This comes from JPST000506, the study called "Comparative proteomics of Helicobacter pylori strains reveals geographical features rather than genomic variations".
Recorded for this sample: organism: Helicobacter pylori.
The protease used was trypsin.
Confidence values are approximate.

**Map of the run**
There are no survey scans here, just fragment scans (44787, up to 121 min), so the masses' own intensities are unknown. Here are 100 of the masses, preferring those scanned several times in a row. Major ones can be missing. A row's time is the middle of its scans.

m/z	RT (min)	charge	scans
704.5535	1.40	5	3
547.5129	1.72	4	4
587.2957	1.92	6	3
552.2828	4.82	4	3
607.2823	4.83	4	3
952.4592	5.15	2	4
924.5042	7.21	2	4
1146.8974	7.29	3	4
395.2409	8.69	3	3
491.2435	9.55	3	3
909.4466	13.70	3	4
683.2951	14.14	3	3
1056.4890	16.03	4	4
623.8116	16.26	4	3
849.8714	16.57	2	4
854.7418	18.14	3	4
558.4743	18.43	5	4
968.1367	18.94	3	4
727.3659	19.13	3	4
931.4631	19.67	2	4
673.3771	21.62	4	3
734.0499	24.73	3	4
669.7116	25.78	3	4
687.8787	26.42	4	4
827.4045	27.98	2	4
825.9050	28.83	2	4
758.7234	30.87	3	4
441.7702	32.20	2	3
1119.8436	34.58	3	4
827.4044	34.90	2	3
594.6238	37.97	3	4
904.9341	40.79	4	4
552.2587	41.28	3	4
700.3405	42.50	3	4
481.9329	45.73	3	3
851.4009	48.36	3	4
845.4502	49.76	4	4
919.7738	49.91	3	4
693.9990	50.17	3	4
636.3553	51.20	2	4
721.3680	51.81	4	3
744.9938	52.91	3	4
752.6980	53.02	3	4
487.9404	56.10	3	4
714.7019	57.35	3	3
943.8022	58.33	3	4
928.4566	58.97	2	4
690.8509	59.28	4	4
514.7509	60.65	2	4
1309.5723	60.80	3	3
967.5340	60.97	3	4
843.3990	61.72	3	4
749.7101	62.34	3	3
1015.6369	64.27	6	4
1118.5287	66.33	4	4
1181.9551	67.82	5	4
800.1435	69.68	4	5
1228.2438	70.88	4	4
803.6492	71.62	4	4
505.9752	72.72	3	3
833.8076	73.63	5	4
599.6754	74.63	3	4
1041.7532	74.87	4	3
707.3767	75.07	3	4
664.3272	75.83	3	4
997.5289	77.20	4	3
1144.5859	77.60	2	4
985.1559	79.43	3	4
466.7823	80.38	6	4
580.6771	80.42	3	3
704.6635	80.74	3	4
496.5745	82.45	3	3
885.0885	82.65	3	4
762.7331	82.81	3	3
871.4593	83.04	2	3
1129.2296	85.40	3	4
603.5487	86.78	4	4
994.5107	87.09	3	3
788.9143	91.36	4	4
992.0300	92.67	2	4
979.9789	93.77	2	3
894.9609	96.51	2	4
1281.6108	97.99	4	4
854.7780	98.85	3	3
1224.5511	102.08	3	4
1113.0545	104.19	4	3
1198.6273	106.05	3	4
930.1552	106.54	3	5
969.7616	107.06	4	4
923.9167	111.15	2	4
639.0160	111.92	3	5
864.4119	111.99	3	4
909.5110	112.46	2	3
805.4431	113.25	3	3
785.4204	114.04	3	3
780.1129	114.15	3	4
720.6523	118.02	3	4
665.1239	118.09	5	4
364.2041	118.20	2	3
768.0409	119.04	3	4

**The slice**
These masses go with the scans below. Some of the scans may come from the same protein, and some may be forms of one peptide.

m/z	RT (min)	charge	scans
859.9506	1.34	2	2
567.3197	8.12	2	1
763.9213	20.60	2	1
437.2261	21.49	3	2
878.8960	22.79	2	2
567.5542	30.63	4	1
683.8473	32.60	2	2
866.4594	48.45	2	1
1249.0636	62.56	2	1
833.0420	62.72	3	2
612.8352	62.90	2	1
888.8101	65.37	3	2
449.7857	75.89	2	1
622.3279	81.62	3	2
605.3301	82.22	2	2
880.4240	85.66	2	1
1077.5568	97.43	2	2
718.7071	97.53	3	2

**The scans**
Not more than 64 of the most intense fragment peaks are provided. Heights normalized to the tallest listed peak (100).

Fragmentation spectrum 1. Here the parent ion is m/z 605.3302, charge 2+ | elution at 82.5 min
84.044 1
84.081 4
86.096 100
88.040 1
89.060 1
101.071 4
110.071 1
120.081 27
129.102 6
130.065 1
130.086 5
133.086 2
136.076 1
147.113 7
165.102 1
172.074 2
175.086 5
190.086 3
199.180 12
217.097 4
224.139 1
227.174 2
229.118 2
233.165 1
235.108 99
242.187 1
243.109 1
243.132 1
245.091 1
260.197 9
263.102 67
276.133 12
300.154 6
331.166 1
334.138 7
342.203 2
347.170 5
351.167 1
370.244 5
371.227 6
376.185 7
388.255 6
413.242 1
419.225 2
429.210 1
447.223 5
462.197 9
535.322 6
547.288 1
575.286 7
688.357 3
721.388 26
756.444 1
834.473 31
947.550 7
Ranking:
1. DFIIDAFQIK [0.50]
2. DFIIDAFQLK [0.50]
Source protein: Multifunctional fusion protein (trpCF, A0ABD7CDB3)
Fragment ions (first sequence): imm Q-NH3 (84.044) | imm K-NH3 (84.081) | imm L/I (86.096) | a1 (88.040) | imm Q (101.071) | imm F (120.081) | y1-H2O (129.102) | y1-NH3 (130.086) | y1 (147.113) | int. II-CO (199.180) | int. II (227.174) | int. ID (229.118) | a2 (235.108) | y2-H2O (242.187) | b2-H2O (245.091) | y2 (260.197) | b2 (263.102) | int. FQ (276.133) | int. IDA (300.154) | int. DAF (334.138) | int. IID (342.203) | int. AFQ (347.170) | y3-H2O (370.244) | y3-NH3 (371.227) | b3 (376.185) | y3 (388.255) | int. IIDA (413.242) | int. IDAF (447.223) | int. DAFQ (462.197) | y4 (535.322) | y6 (721.388) | y7 (834.473) | y8 (947.550)

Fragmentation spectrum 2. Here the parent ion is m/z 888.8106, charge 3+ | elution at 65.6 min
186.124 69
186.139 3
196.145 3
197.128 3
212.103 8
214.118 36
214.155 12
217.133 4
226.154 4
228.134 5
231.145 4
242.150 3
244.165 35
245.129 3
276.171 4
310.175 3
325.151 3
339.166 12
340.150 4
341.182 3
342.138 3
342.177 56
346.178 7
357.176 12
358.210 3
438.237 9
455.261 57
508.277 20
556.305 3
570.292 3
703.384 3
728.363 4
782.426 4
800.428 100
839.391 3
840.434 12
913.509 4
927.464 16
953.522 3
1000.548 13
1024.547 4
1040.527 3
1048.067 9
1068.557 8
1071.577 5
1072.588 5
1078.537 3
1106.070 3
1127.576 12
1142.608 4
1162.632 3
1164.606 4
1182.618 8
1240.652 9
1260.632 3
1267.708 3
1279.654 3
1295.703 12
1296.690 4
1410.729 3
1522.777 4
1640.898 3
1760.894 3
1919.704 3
Ranking:
1. NVQIDPLFRPNDIAASIPFTPNPK [0.99]
Source protein: a variant or close relative of TonB-dependent receptor (BIZ48_06480, A0A1Q9JC68)
Fragment ions: a2 (186.124) | int. PN (212.103) | b2 (214.118) | int. QI-CO (214.155) | int. PF-CO (217.133) | y2-H2O (226.154) | y4 2+ (228.134) | int. QI (242.150) | y2 (244.165) | int. PF (245.129) | b3-NH3 (325.151) | y3-NH3 (341.182) | b3 (342.177) | int. PFT (346.178) | int. QID (357.176) | y3 (358.210) | b4-NH3 (438.237) | b4 (455.261) | y5 (556.305) | b5 (570.292) | y6 (703.384) | y7-H2O (782.426) | y7 (800.428) | y8 (913.509) | y9 (1000.548) | y19 2+ (1048.067) | y10 (1071.577) | y10 isotope (1072.588) | y11 (1142.608) | b10-H2O (1162.632) | b13 (1522.777)

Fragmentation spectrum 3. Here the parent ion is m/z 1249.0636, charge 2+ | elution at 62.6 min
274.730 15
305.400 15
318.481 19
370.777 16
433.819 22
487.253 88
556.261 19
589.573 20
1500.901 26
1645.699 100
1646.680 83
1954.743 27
Ranking:
1. ANFTGTFLPYSC[+57.0215]GDFNAFPNEK [0.60]
2. other [0.40]
Source protein: TonB-dependent receptor (BIZ48_06480, A0A1Q9JC68), if the peptide is right
Fragment ions: y4 (487.253) | y14 (1645.699)

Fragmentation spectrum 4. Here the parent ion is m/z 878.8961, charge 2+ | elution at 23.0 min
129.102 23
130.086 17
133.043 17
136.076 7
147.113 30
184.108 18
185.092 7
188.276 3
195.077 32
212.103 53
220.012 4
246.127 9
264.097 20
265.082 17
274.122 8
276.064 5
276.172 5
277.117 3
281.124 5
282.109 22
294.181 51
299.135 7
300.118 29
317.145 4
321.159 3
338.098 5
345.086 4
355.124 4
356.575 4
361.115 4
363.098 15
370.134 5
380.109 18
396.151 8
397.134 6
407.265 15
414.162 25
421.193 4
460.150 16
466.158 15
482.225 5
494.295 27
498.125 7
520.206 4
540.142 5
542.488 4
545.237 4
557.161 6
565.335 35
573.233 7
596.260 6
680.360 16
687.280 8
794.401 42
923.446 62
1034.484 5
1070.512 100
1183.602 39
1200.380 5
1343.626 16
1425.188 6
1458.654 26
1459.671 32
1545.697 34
Ranking:
1. NPSDC[+57.0215]LFENDASLFK [0.99]
Source protein: TonB-dependent receptor (BIZ48_06480, A0A1Q9JC68)
Fragment ions: y1-H2O (129.102) | y1-NH3 (130.086) | imm C(cam) (133.043) | y1 (147.113) | a2 (184.108) | int. PS (185.092) | b2-NH3 (195.077) | b2 (212.103) | int. C[+57.0215]L-CO (246.127) | int. C[+57.0215]L (274.122) | int. DC[+57.0215] (276.064) | y2-H2O (276.172) | int. FE (277.117) | b3-H2O (281.124) | b3-NH3 (282.109) | y2 (294.181) | b3 (299.135) | int. PSD (300.118) | int. SDC[+57.0215]-H2O (345.086) | int. SDC[+57.0215] (363.098) | b4-H2O (396.151) | b4-NH3 (397.134) | y3 (407.265) | b4 (414.162) | int. C[+57.0215]LF (421.193) | int. PSDC[+57.0215] (460.150) | y4 (494.295) | b5-NH3 (557.161) | y5 (565.335) | int. PSDC[+57.0215]L (573.233) | y6 (680.360) | b6 (687.280) | y7 (794.401) | y8 (923.446) | y9 (1070.512) | y10 (1183.602) | y11 (1343.626) | y12 (1458.654) | y13 (1545.697)

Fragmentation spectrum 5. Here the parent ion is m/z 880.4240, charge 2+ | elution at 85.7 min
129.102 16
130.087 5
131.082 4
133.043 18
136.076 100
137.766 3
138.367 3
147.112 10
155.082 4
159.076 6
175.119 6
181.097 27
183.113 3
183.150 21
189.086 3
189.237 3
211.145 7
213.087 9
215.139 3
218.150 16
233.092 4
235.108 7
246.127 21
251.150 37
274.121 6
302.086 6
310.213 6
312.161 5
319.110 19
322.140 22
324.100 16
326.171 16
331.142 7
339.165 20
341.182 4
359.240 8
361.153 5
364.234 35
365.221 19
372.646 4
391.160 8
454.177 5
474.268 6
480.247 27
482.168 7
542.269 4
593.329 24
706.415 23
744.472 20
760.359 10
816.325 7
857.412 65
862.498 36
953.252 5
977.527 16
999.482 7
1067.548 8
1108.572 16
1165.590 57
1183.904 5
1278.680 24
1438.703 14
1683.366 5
Ranking:
1. SAYC[+57.0215]LGMDGVILDFAK [0.99]
Source protein: 23S rRNA (Guanosine(2251)-2'-O)-methyltransferase RlmB (rlmB, A0AAE7P4K0)
Fragment ions: y1-H2O (129.102) | y1-NH3 (130.087) | a2 (131.082) | imm C(cam) (133.043) | imm Y (136.076) | y1 (147.112) | b2 (159.076) | y2 (218.150) | int. AY (235.108) | int. C[+57.0215]L-CO (246.127) | int. C[+57.0215]L (274.121) | b3 (322.140) | int. YC[+57.0215] (324.100) | int. C[+57.0215]LG (331.142) | y3 (365.221) | a4 (454.177) | y4 (480.247) | b4 (482.168) | y5 (593.329) | y6 (706.415) | y8 (862.498) | y9 (977.527) | y10 (1108.572) | y11 (1165.590) | y12 (1278.680) | y13 (1438.703)

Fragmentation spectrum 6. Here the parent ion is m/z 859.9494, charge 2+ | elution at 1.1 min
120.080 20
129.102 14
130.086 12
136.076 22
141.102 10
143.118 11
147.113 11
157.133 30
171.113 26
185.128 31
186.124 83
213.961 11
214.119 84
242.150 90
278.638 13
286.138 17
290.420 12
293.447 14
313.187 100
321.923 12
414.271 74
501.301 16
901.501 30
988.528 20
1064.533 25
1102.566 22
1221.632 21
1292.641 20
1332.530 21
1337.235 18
Ranking:
1. ALGLDFNSGLETSPGIK [0.99]
Source protein: a variant or close relative of Multifunctional fusion protein (trpCF, A0ABD7CDB3)
Fragment ions: imm F (120.080) | y1-H2O (129.102) | y1-NH3 (130.086) | y1 (147.113) | a2 (157.133) | b2 (185.128) | b3 (242.150) | int. GLD (286.138) | y4 (414.271) | y5 (501.301) | y9 (901.501) | y11 (1102.566)

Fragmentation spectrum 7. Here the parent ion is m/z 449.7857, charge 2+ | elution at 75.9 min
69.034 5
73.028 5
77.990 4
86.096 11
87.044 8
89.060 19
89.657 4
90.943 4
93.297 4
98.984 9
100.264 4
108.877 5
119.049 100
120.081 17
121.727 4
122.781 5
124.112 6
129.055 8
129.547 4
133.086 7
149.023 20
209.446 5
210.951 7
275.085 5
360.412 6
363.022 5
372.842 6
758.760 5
Ranking: not identified

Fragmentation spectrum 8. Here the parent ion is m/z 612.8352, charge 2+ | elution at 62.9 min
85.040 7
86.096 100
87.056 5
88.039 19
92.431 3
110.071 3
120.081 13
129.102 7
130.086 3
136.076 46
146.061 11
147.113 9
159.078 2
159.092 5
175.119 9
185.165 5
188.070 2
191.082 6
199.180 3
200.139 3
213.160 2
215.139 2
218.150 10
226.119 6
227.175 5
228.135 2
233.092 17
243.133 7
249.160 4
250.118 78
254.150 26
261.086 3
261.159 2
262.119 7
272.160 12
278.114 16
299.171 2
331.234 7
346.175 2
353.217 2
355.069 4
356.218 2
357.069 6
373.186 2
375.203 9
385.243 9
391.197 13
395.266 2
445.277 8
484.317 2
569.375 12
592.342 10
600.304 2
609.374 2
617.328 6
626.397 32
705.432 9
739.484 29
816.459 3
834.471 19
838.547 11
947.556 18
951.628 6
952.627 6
Ranking:
1. NYLELFNLAK [0.99]
Source protein: Multifunctional fusion protein (trpCF, A0ABD7CDB3)
Fragment ions: imm L/I (86.096) | a1 (87.056) | imm F (120.081) | y1-H2O (129.102) | y1-NH3 (130.086) | imm Y (136.076) | y1 (147.113) | y2-H2O (200.139) | int. LE-CO (215.139) | y2 (218.150) | int. NL (228.135) | int. LE (243.133) | a2 (250.118) | b2-NH3 (261.086) | int. LF (261.159) | int. FN (262.119) | b2 (278.114) | int. NLA (299.171) | y3 (331.234) | y6 2+ (353.217) | int. LEL (356.218) | b3-H2O (373.186) | int. LFN (375.203) | b3 (391.197) | y4 (445.277) | y5 (592.342) | y6 (705.432) | y7-H2O (816.459) | y7 (834.471) | y8 (947.556)
Probable second peptide in the scan: ASILVLGPLLAR, charge 2, m/z 611.90; its peaks: b2 (159.078) | y1 (175.119) | b3 (272.160) | b4 (385.243) | y5 (569.375) | y6 (626.397) | y7 (739.484) | y8 (838.547) | y9 (951.628)

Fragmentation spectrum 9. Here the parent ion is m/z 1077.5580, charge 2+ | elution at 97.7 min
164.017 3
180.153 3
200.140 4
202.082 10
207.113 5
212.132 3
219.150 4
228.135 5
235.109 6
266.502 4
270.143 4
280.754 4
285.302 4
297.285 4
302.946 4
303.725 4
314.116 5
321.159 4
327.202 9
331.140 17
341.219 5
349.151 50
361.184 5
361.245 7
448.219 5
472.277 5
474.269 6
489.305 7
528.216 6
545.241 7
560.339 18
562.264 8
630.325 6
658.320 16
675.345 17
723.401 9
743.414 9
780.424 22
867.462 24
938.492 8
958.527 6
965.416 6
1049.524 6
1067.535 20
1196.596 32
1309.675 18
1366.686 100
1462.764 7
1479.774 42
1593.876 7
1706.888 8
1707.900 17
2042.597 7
Ranking:
1. NSFVNLLGLEEASGYAQTLK [0.99]
Source protein: Polyprenyl synthetase family protein (HGK51_04505, A0ABD7CD91)
Fragment ions: int. NL-CO (200.140) | b2 (202.082) | int. SF-CO (207.113) | int. NL (228.135) | int. SF (235.109) | a3 (321.159) | int. VNL (327.202) | b3-H2O (331.140) | int. NLL (341.219) | b3 (349.151) | y3 (361.245) | b4 (448.219) | y4-NH3 (472.277) | int. FVNL (474.269) | y4 (489.305) | b5-NH3 (545.241) | y5 (560.339) | b5 (562.264) | b6-NH3 (658.320) | b6 (675.345) | y6 (723.401) | y7 (780.424) | y8 (867.462) | y9 (938.492) | b9 (958.527) | y10-H2O (1049.524) | y10 (1067.535) | y11 (1196.596) | y12 (1309.675) | y13 (1366.686) | y14-NH3 (1462.764) | y14 (1479.774) | y16 (1706.888) | y16 isotope (1707.900)

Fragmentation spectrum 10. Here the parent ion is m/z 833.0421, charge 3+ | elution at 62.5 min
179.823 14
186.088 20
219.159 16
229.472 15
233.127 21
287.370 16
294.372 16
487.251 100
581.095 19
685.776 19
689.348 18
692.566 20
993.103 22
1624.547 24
Ranking:
1. ANFTGTFLPYSC[+57.0215]GDFNAFPNEK [0.60]
2. other [0.40]
Source protein: TonB-dependent receptor (BIZ48_06480, A0A1Q9JC68), if the peptide is right
Fragment ions: b2 (186.088) | y4 (487.251)

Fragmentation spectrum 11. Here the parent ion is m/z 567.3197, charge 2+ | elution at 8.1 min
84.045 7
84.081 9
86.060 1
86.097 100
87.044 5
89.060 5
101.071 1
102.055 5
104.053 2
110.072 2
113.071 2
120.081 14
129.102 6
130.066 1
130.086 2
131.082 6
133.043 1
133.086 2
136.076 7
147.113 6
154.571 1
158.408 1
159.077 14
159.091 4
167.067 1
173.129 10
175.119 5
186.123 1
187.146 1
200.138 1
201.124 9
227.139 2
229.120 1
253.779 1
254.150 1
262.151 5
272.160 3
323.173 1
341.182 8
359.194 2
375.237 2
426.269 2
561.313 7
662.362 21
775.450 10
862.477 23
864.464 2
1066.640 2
Ranking:
1. TGLSITWLSR [0.50]
2. TGISITWLSR [0.50]
Source protein: TonB-dependent receptor (BIZ48_06480, A0A1Q9JC68)
Fragment ions (first sequence): imm L/I (86.097) | a2 (131.082) | b2 (159.077) | imm W (159.091) | int. LS-CO (173.129) | y1 (175.119) | int. LS (201.124) | b3-H2O (254.150) | y2 (262.151) | b3 (272.160) | y5-NH3 2+ (323.173) | b4-H2O (341.182) | b4 (359.194) | y3 (375.237) | y4 (561.313) | y5 (662.362) | y6 (775.450) | y7 (862.477)

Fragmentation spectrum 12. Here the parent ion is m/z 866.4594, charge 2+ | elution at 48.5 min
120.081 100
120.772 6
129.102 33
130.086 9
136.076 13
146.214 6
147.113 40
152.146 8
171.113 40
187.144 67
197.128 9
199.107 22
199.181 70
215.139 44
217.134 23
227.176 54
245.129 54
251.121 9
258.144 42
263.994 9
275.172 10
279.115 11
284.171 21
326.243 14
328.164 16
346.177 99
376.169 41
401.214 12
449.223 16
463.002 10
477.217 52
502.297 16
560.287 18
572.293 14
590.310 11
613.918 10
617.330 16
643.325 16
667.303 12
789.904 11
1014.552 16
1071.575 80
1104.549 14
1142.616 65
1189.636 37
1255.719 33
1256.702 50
Ranking:
1. TPFMLAGGLNLDNIQK [0.99]
Source protein: Multifunctional fusion protein (trpCF, A0ABD7CDB3)
Fragment ions: imm F (120.081) | y1-H2O (129.102) | y1-NH3 (130.086) | y1 (147.113) | a2 (171.113) | b2 (199.107) | int. PF-CO (217.134) | int. PF (245.129) | int. FM-CO (251.121) | y2-NH3 (258.144) | y2 (275.172) | int. FM (279.115) | b3-H2O (328.164) | b3 (346.177) | int. PFM (376.169) | a4 (449.223) | b4 (477.217) | y4 (502.297) | int. PFMLA (560.287) | b5-H2O (572.293) | b5 (590.310) | y5 (617.330) | b6-H2O (643.325) | y9 (1014.552) | y10 (1071.575) | y11 (1142.616) | y12 (1255.719)

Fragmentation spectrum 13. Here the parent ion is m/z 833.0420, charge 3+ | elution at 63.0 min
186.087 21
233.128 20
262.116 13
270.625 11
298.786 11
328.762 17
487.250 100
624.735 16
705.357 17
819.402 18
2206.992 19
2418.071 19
Ranking:
1. ANFTGTFLPYSC[+57.0215]GDFNAFPNEK [0.60]
2. other [0.40]
Source protein: TonB-dependent receptor (BIZ48_06480, A0A1Q9JC68), if the peptide is right
Fragment ions: b2 (186.087) | int. NF (262.116) | y4 (487.250) | y6 (705.357) | y7 (819.402)

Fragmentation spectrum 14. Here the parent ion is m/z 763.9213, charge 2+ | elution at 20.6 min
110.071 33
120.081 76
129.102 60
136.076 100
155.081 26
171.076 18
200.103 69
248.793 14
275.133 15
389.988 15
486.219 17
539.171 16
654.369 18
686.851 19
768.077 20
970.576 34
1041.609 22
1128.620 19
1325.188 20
Ranking:
1. GAAQASAGPMALIGAIK [0.60]
2. other [0.40]
Source protein: TonB-dependent receptor (BIZ48_06480, A0A1Q9JC68), if the peptide is right
Fragment ions: y1-H2O (129.102) | b3 (200.103) | y10 (970.576) | y11 (1041.609)

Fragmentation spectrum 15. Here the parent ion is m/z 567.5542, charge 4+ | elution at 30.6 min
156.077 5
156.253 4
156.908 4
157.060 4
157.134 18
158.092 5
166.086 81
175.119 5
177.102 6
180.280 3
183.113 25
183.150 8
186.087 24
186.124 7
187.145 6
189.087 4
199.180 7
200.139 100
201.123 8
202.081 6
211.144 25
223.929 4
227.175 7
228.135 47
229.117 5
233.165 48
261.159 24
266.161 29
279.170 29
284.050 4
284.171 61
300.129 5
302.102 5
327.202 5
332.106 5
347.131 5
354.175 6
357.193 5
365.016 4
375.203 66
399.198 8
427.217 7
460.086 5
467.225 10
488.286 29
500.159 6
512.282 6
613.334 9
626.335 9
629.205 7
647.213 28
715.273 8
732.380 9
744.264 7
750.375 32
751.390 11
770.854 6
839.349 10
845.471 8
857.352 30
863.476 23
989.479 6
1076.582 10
Ranking:
1. NLFIINSGFNANVIHTIDHK [0.99]
Source protein: TonB-dependent receptor (BIZ48_06480, A0A1Q9JC68)
Fragment ions: int. NA-CO (158.092) | int. NA (186.087) | int. II-CO (199.180) | a2 (200.139) | int. ID-CO (201.123) | int. NS (202.081) | int. II (227.175) | b2 (228.135) | int. ID (229.117) | int. LF-CO (233.165) | int. LF (261.159) | y2-H2O (266.161) | y2 (284.171) | int. NAN (300.129) | int. NVI (327.202) | b3-H2O (357.193) | b3 (375.203) | y3 (399.198) | int. HTID (467.225) | b4 (488.286) | y4 (512.282) | y5 (613.334) | y6-H2O (732.380) | y7 (863.476) | y9 (1076.582)

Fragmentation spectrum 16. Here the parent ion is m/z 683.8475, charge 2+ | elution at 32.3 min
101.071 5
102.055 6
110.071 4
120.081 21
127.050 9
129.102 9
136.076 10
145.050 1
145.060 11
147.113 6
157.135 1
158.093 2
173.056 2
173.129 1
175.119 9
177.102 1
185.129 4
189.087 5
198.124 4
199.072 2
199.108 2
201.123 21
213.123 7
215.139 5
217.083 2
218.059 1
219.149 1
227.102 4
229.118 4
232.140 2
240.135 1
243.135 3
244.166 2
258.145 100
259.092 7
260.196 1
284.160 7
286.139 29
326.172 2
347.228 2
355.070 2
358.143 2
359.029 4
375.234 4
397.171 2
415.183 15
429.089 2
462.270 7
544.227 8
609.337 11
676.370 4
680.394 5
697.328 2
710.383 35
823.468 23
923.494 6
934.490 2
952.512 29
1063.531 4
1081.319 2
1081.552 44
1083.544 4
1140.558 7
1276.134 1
Ranking:
1. [+57.0215]-DLEEITFSSLR [0.70]
2. D[+57.0215]LEEITFSSLR [0.15]
3. other [0.15]
Source protein: Large ribosomal subunit protein uL15 (rplO, A0A0B2E160)
Fragment ions (first sequence): imm E (102.055) | imm F (120.081) | a1 (145.060) | y1-NH3 (158.093) | b1 (173.056) | int. SL-CO (173.129) | y1 (175.119) | int. SL (201.123) | int. IT (215.139) | int. LE (243.135) | a2 (258.145) | int. EE (259.092) | b2 (286.139) | y3 (375.234) | b3-H2O (397.171) | b3 (415.183) | y4 (462.270) | b4 (544.227) | y5 (609.337) | y6 (710.383) | y7 (823.468) | y8-H2O (934.490) | y8 (952.512) | y9 (1081.552)

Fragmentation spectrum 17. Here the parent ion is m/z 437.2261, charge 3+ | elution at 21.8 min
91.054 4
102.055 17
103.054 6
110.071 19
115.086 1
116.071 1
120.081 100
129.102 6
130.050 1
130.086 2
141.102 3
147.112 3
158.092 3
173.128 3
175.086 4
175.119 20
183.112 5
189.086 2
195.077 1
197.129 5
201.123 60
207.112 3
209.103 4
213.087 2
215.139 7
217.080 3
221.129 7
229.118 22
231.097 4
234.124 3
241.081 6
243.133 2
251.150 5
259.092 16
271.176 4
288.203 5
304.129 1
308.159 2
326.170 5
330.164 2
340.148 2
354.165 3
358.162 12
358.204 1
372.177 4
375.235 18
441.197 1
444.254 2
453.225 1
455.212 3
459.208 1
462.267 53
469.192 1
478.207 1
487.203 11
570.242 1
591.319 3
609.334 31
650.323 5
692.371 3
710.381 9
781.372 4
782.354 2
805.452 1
Ranking:
1. DLEEITFSSLR [0.99]
Source protein: Large ribosomal subunit protein uL15 (rplO, A0A0B2E160)
Fragment ions: imm E (102.055) | imm F (120.081) | y1-NH3 (158.092) | y1 (175.119) | int. IT-H2O (197.129) | a2 (201.123) | int. IT (215.139) | b2 (229.118) | int. EE-CO (231.097) | int. EE-H2O (241.081) | int. LE (243.133) | int. EE (259.092) | y2-NH3 (271.176) | y2 (288.203) | a3 (330.164) | b3-H2O (340.148) | int. LEE-H2O (354.165) | b3 (358.162) | y3-NH3 (358.204) | int. LEE (372.177) | y3 (375.235) | y4-H2O (444.254) | a4 (459.208) | y4 (462.267) | b4-H2O (469.192) | b4 (487.203) | y5-H2O (591.319) | y5 (609.334) | y6-H2O (692.371) | y6 (710.381) | y7-H2O (805.452)

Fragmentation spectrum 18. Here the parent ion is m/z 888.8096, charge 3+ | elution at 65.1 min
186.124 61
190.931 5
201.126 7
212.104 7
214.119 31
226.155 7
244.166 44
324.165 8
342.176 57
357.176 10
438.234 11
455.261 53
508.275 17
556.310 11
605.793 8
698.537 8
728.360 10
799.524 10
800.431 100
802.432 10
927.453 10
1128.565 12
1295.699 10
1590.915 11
Same precursor as scan 2. Recurring here: scan 2's b2, b3, b4, y2, y5 and y7.
Ranking:
1. NVQIDPLFRPNDIAASIPFTPNPK [0.90]
Source protein: a variant or close relative of TonB-dependent receptor (BIZ48_06480, A0A1Q9JC68)
Fragment ions: a2 (186.124) | int. PN (212.104) | b2 (214.119) | y2-H2O (226.155) | y2 (244.166) | b3-H2O (324.165) | b3 (342.176) | int. QID (357.176) | b4-NH3 (438.234) | b4 (455.261) | y5 (556.310) | y7 (800.431)

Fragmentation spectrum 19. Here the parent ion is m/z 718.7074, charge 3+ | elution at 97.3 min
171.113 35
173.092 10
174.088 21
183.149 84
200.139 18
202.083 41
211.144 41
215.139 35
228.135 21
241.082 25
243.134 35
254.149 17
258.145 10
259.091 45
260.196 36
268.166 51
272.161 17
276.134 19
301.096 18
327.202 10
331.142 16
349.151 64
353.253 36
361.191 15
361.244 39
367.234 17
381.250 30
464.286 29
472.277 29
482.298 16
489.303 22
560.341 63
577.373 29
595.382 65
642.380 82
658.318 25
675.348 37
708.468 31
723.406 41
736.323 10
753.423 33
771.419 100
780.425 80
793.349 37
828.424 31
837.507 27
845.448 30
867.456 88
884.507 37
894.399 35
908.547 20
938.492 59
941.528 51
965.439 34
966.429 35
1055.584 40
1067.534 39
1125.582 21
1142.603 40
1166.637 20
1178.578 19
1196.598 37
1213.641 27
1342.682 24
Same neutral mass as scan 9, at another charge and at about the same time. Shared peaks include that scan's y4, y5, y6, y7, y8, y9, y10 and y11.
Ranking:
1. NSFVNLLGLEEASGYAQTLK [0.99]
Source protein: Polyprenyl synthetase family protein (HGK51_04505, A0ABD7CD91)
Fragment ions: a2 (174.088) | b2 (202.083) | y2 (260.196) | y5-NH3 2+ (272.161) | int. VNL (327.202) | b3-H2O (331.142) | b3 (349.151) | y3 (361.244) | y4-NH3 (472.277) | y4 (489.303) | y5 (560.341) | b6-NH3 (658.318) | b6 (675.348) | y6 (723.406) | y7 (780.425) | b8-NH3 (828.424) | b8 (845.448) | y8 (867.456) | y9 (938.492) | y10 (1067.534) | y11-H2O (1178.578) | y11 (1196.598)

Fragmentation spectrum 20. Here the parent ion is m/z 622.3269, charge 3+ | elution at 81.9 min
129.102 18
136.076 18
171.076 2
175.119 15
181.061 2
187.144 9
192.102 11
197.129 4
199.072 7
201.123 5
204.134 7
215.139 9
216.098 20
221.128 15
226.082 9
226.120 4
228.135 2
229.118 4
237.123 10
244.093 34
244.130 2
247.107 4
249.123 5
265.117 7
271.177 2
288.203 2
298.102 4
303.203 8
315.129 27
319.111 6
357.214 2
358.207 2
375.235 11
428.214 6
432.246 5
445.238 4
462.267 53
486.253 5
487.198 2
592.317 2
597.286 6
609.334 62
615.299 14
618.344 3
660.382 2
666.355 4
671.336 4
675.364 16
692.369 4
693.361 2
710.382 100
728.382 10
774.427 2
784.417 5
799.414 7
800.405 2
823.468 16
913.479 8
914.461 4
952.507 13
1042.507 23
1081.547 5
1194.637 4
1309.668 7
Compared with scan 17, this peptide measures about 555.30 Da heavier. Shared peaks include scan 17's y1, y2, y3, y4, y5 and y6. Shifted by that mass: that scan's b2 to 784.417 (b7 here), b4 to 1042.507 (b9 here).
Ranking:
1. NEAIKDLEEITFSSLR [0.99]
Source protein: Large ribosomal subunit protein uL15 (rplO, A0A0B2E160)
Fragment ions: y1 (175.119) | int. IT-CO (187.144) | int. IT-H2O (197.129) | int. SL (201.123) | int. IT (215.139) | a2 (216.098) | int. TF-CO (221.128) | b2-H2O (226.082) | int. DL (229.118) | b2 (244.093) | int. KD (244.130) | int. TF (249.123) | y2-NH3 (271.177) | y2 (288.203) | b3-NH3 (298.102) | b3 (315.129) | int. IKD (357.214) | y3-NH3 (358.207) | y3 (375.235) | b4 (428.214) | y4-NH3 (445.238) | y4 (462.267) | int. KDLE (486.253) | y5 (609.334) | b6 (671.336) | y6-H2O (692.369) | y6-NH3 (693.361) | y6 (710.382) | b7 (784.417) | y7 (823.468) | y8 (952.507) | b9 (1042.507) | y9 (1081.547) | y10 (1194.637) | y11 (1309.668)

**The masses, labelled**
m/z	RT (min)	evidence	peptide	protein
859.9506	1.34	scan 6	ALGLDFNSGLETSPGIK	a variant or close relative of trpCF
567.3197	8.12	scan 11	TGLSITWLSR (I or L uncertain)	TonB-dependent receptor (A0A1Q9JC68)
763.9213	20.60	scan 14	GAAQASAGPMALIGAIK (uncertain)	TonB-dependent receptor (A0A1Q9JC68), if the peptide is right
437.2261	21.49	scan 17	DLEEITFSSLR	rplO
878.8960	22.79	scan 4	NPSDC[+57.0215]LFENDASLFK	TonB-dependent receptor (A0A1Q9JC68)
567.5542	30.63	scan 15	NLFIINSGFNANVIHTIDHK	TonB-dependent receptor (A0A1Q9JC68)
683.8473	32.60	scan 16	[+57.0215]-DLEEITFSSLR (site uncertain)	rplO
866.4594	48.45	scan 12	TPFMLAGGLNLDNIQK	trpCF
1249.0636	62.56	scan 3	ANFTGTFLPYSC[+57.0215]GDFNAFPNEK (uncertain)	TonB-dependent receptor (A0A1Q9JC68), if the peptide is right
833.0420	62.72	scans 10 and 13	ANFTGTFLPYSC[+57.0215]GDFNAFPNEK (uncertain)	TonB-dependent receptor (A0A1Q9JC68), if the peptide is right
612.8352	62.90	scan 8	NYLELFNLAK	trpCF
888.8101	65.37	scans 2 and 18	NVQIDPLFRPNDIAASIPFTPNPK	a variant or close relative of TonB-dependent receptor (A0A1Q9JC68)
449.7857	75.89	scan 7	not assigned	-
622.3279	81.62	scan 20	NEAIKDLEEITFSSLR	rplO
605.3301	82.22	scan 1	DFIIDAFQIK (I or L uncertain)	trpCF
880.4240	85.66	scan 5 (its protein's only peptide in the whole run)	SAYC[+57.0215]LGMDGVILDFAK	rlmB (rests on one peptide)
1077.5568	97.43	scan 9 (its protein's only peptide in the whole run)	NSFVNLLGLEEASGYAQTLK	Polyprenyl synthetase family protein (A0ABD7CD91) (rests on one peptide)
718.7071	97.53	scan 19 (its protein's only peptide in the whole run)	NSFVNLLGLEEASGYAQTLK	Polyprenyl synthetase family protein (A0ABD7CD91) (rests on one peptide)

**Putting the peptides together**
- Scans 1, 6, 8 and 12: 4 peptides of Multifunctional fusion protein (trpCF, A0ABD7CDB3) or of its close relatives.
- Scans 2, 4, 11, 15 and 18: 4 peptides of TonB-dependent receptor (BIZ48_06480, A0A1Q9JC68) or of its close relatives. Scans 3, 10, 13 and 14 may belong here too.
- Scans 16, 17 and 20: 2 peptides of Large ribosomal subunit protein uL15 (rplO, A0A0B2E160). These scans cover residues 81-96 of its 133 residues.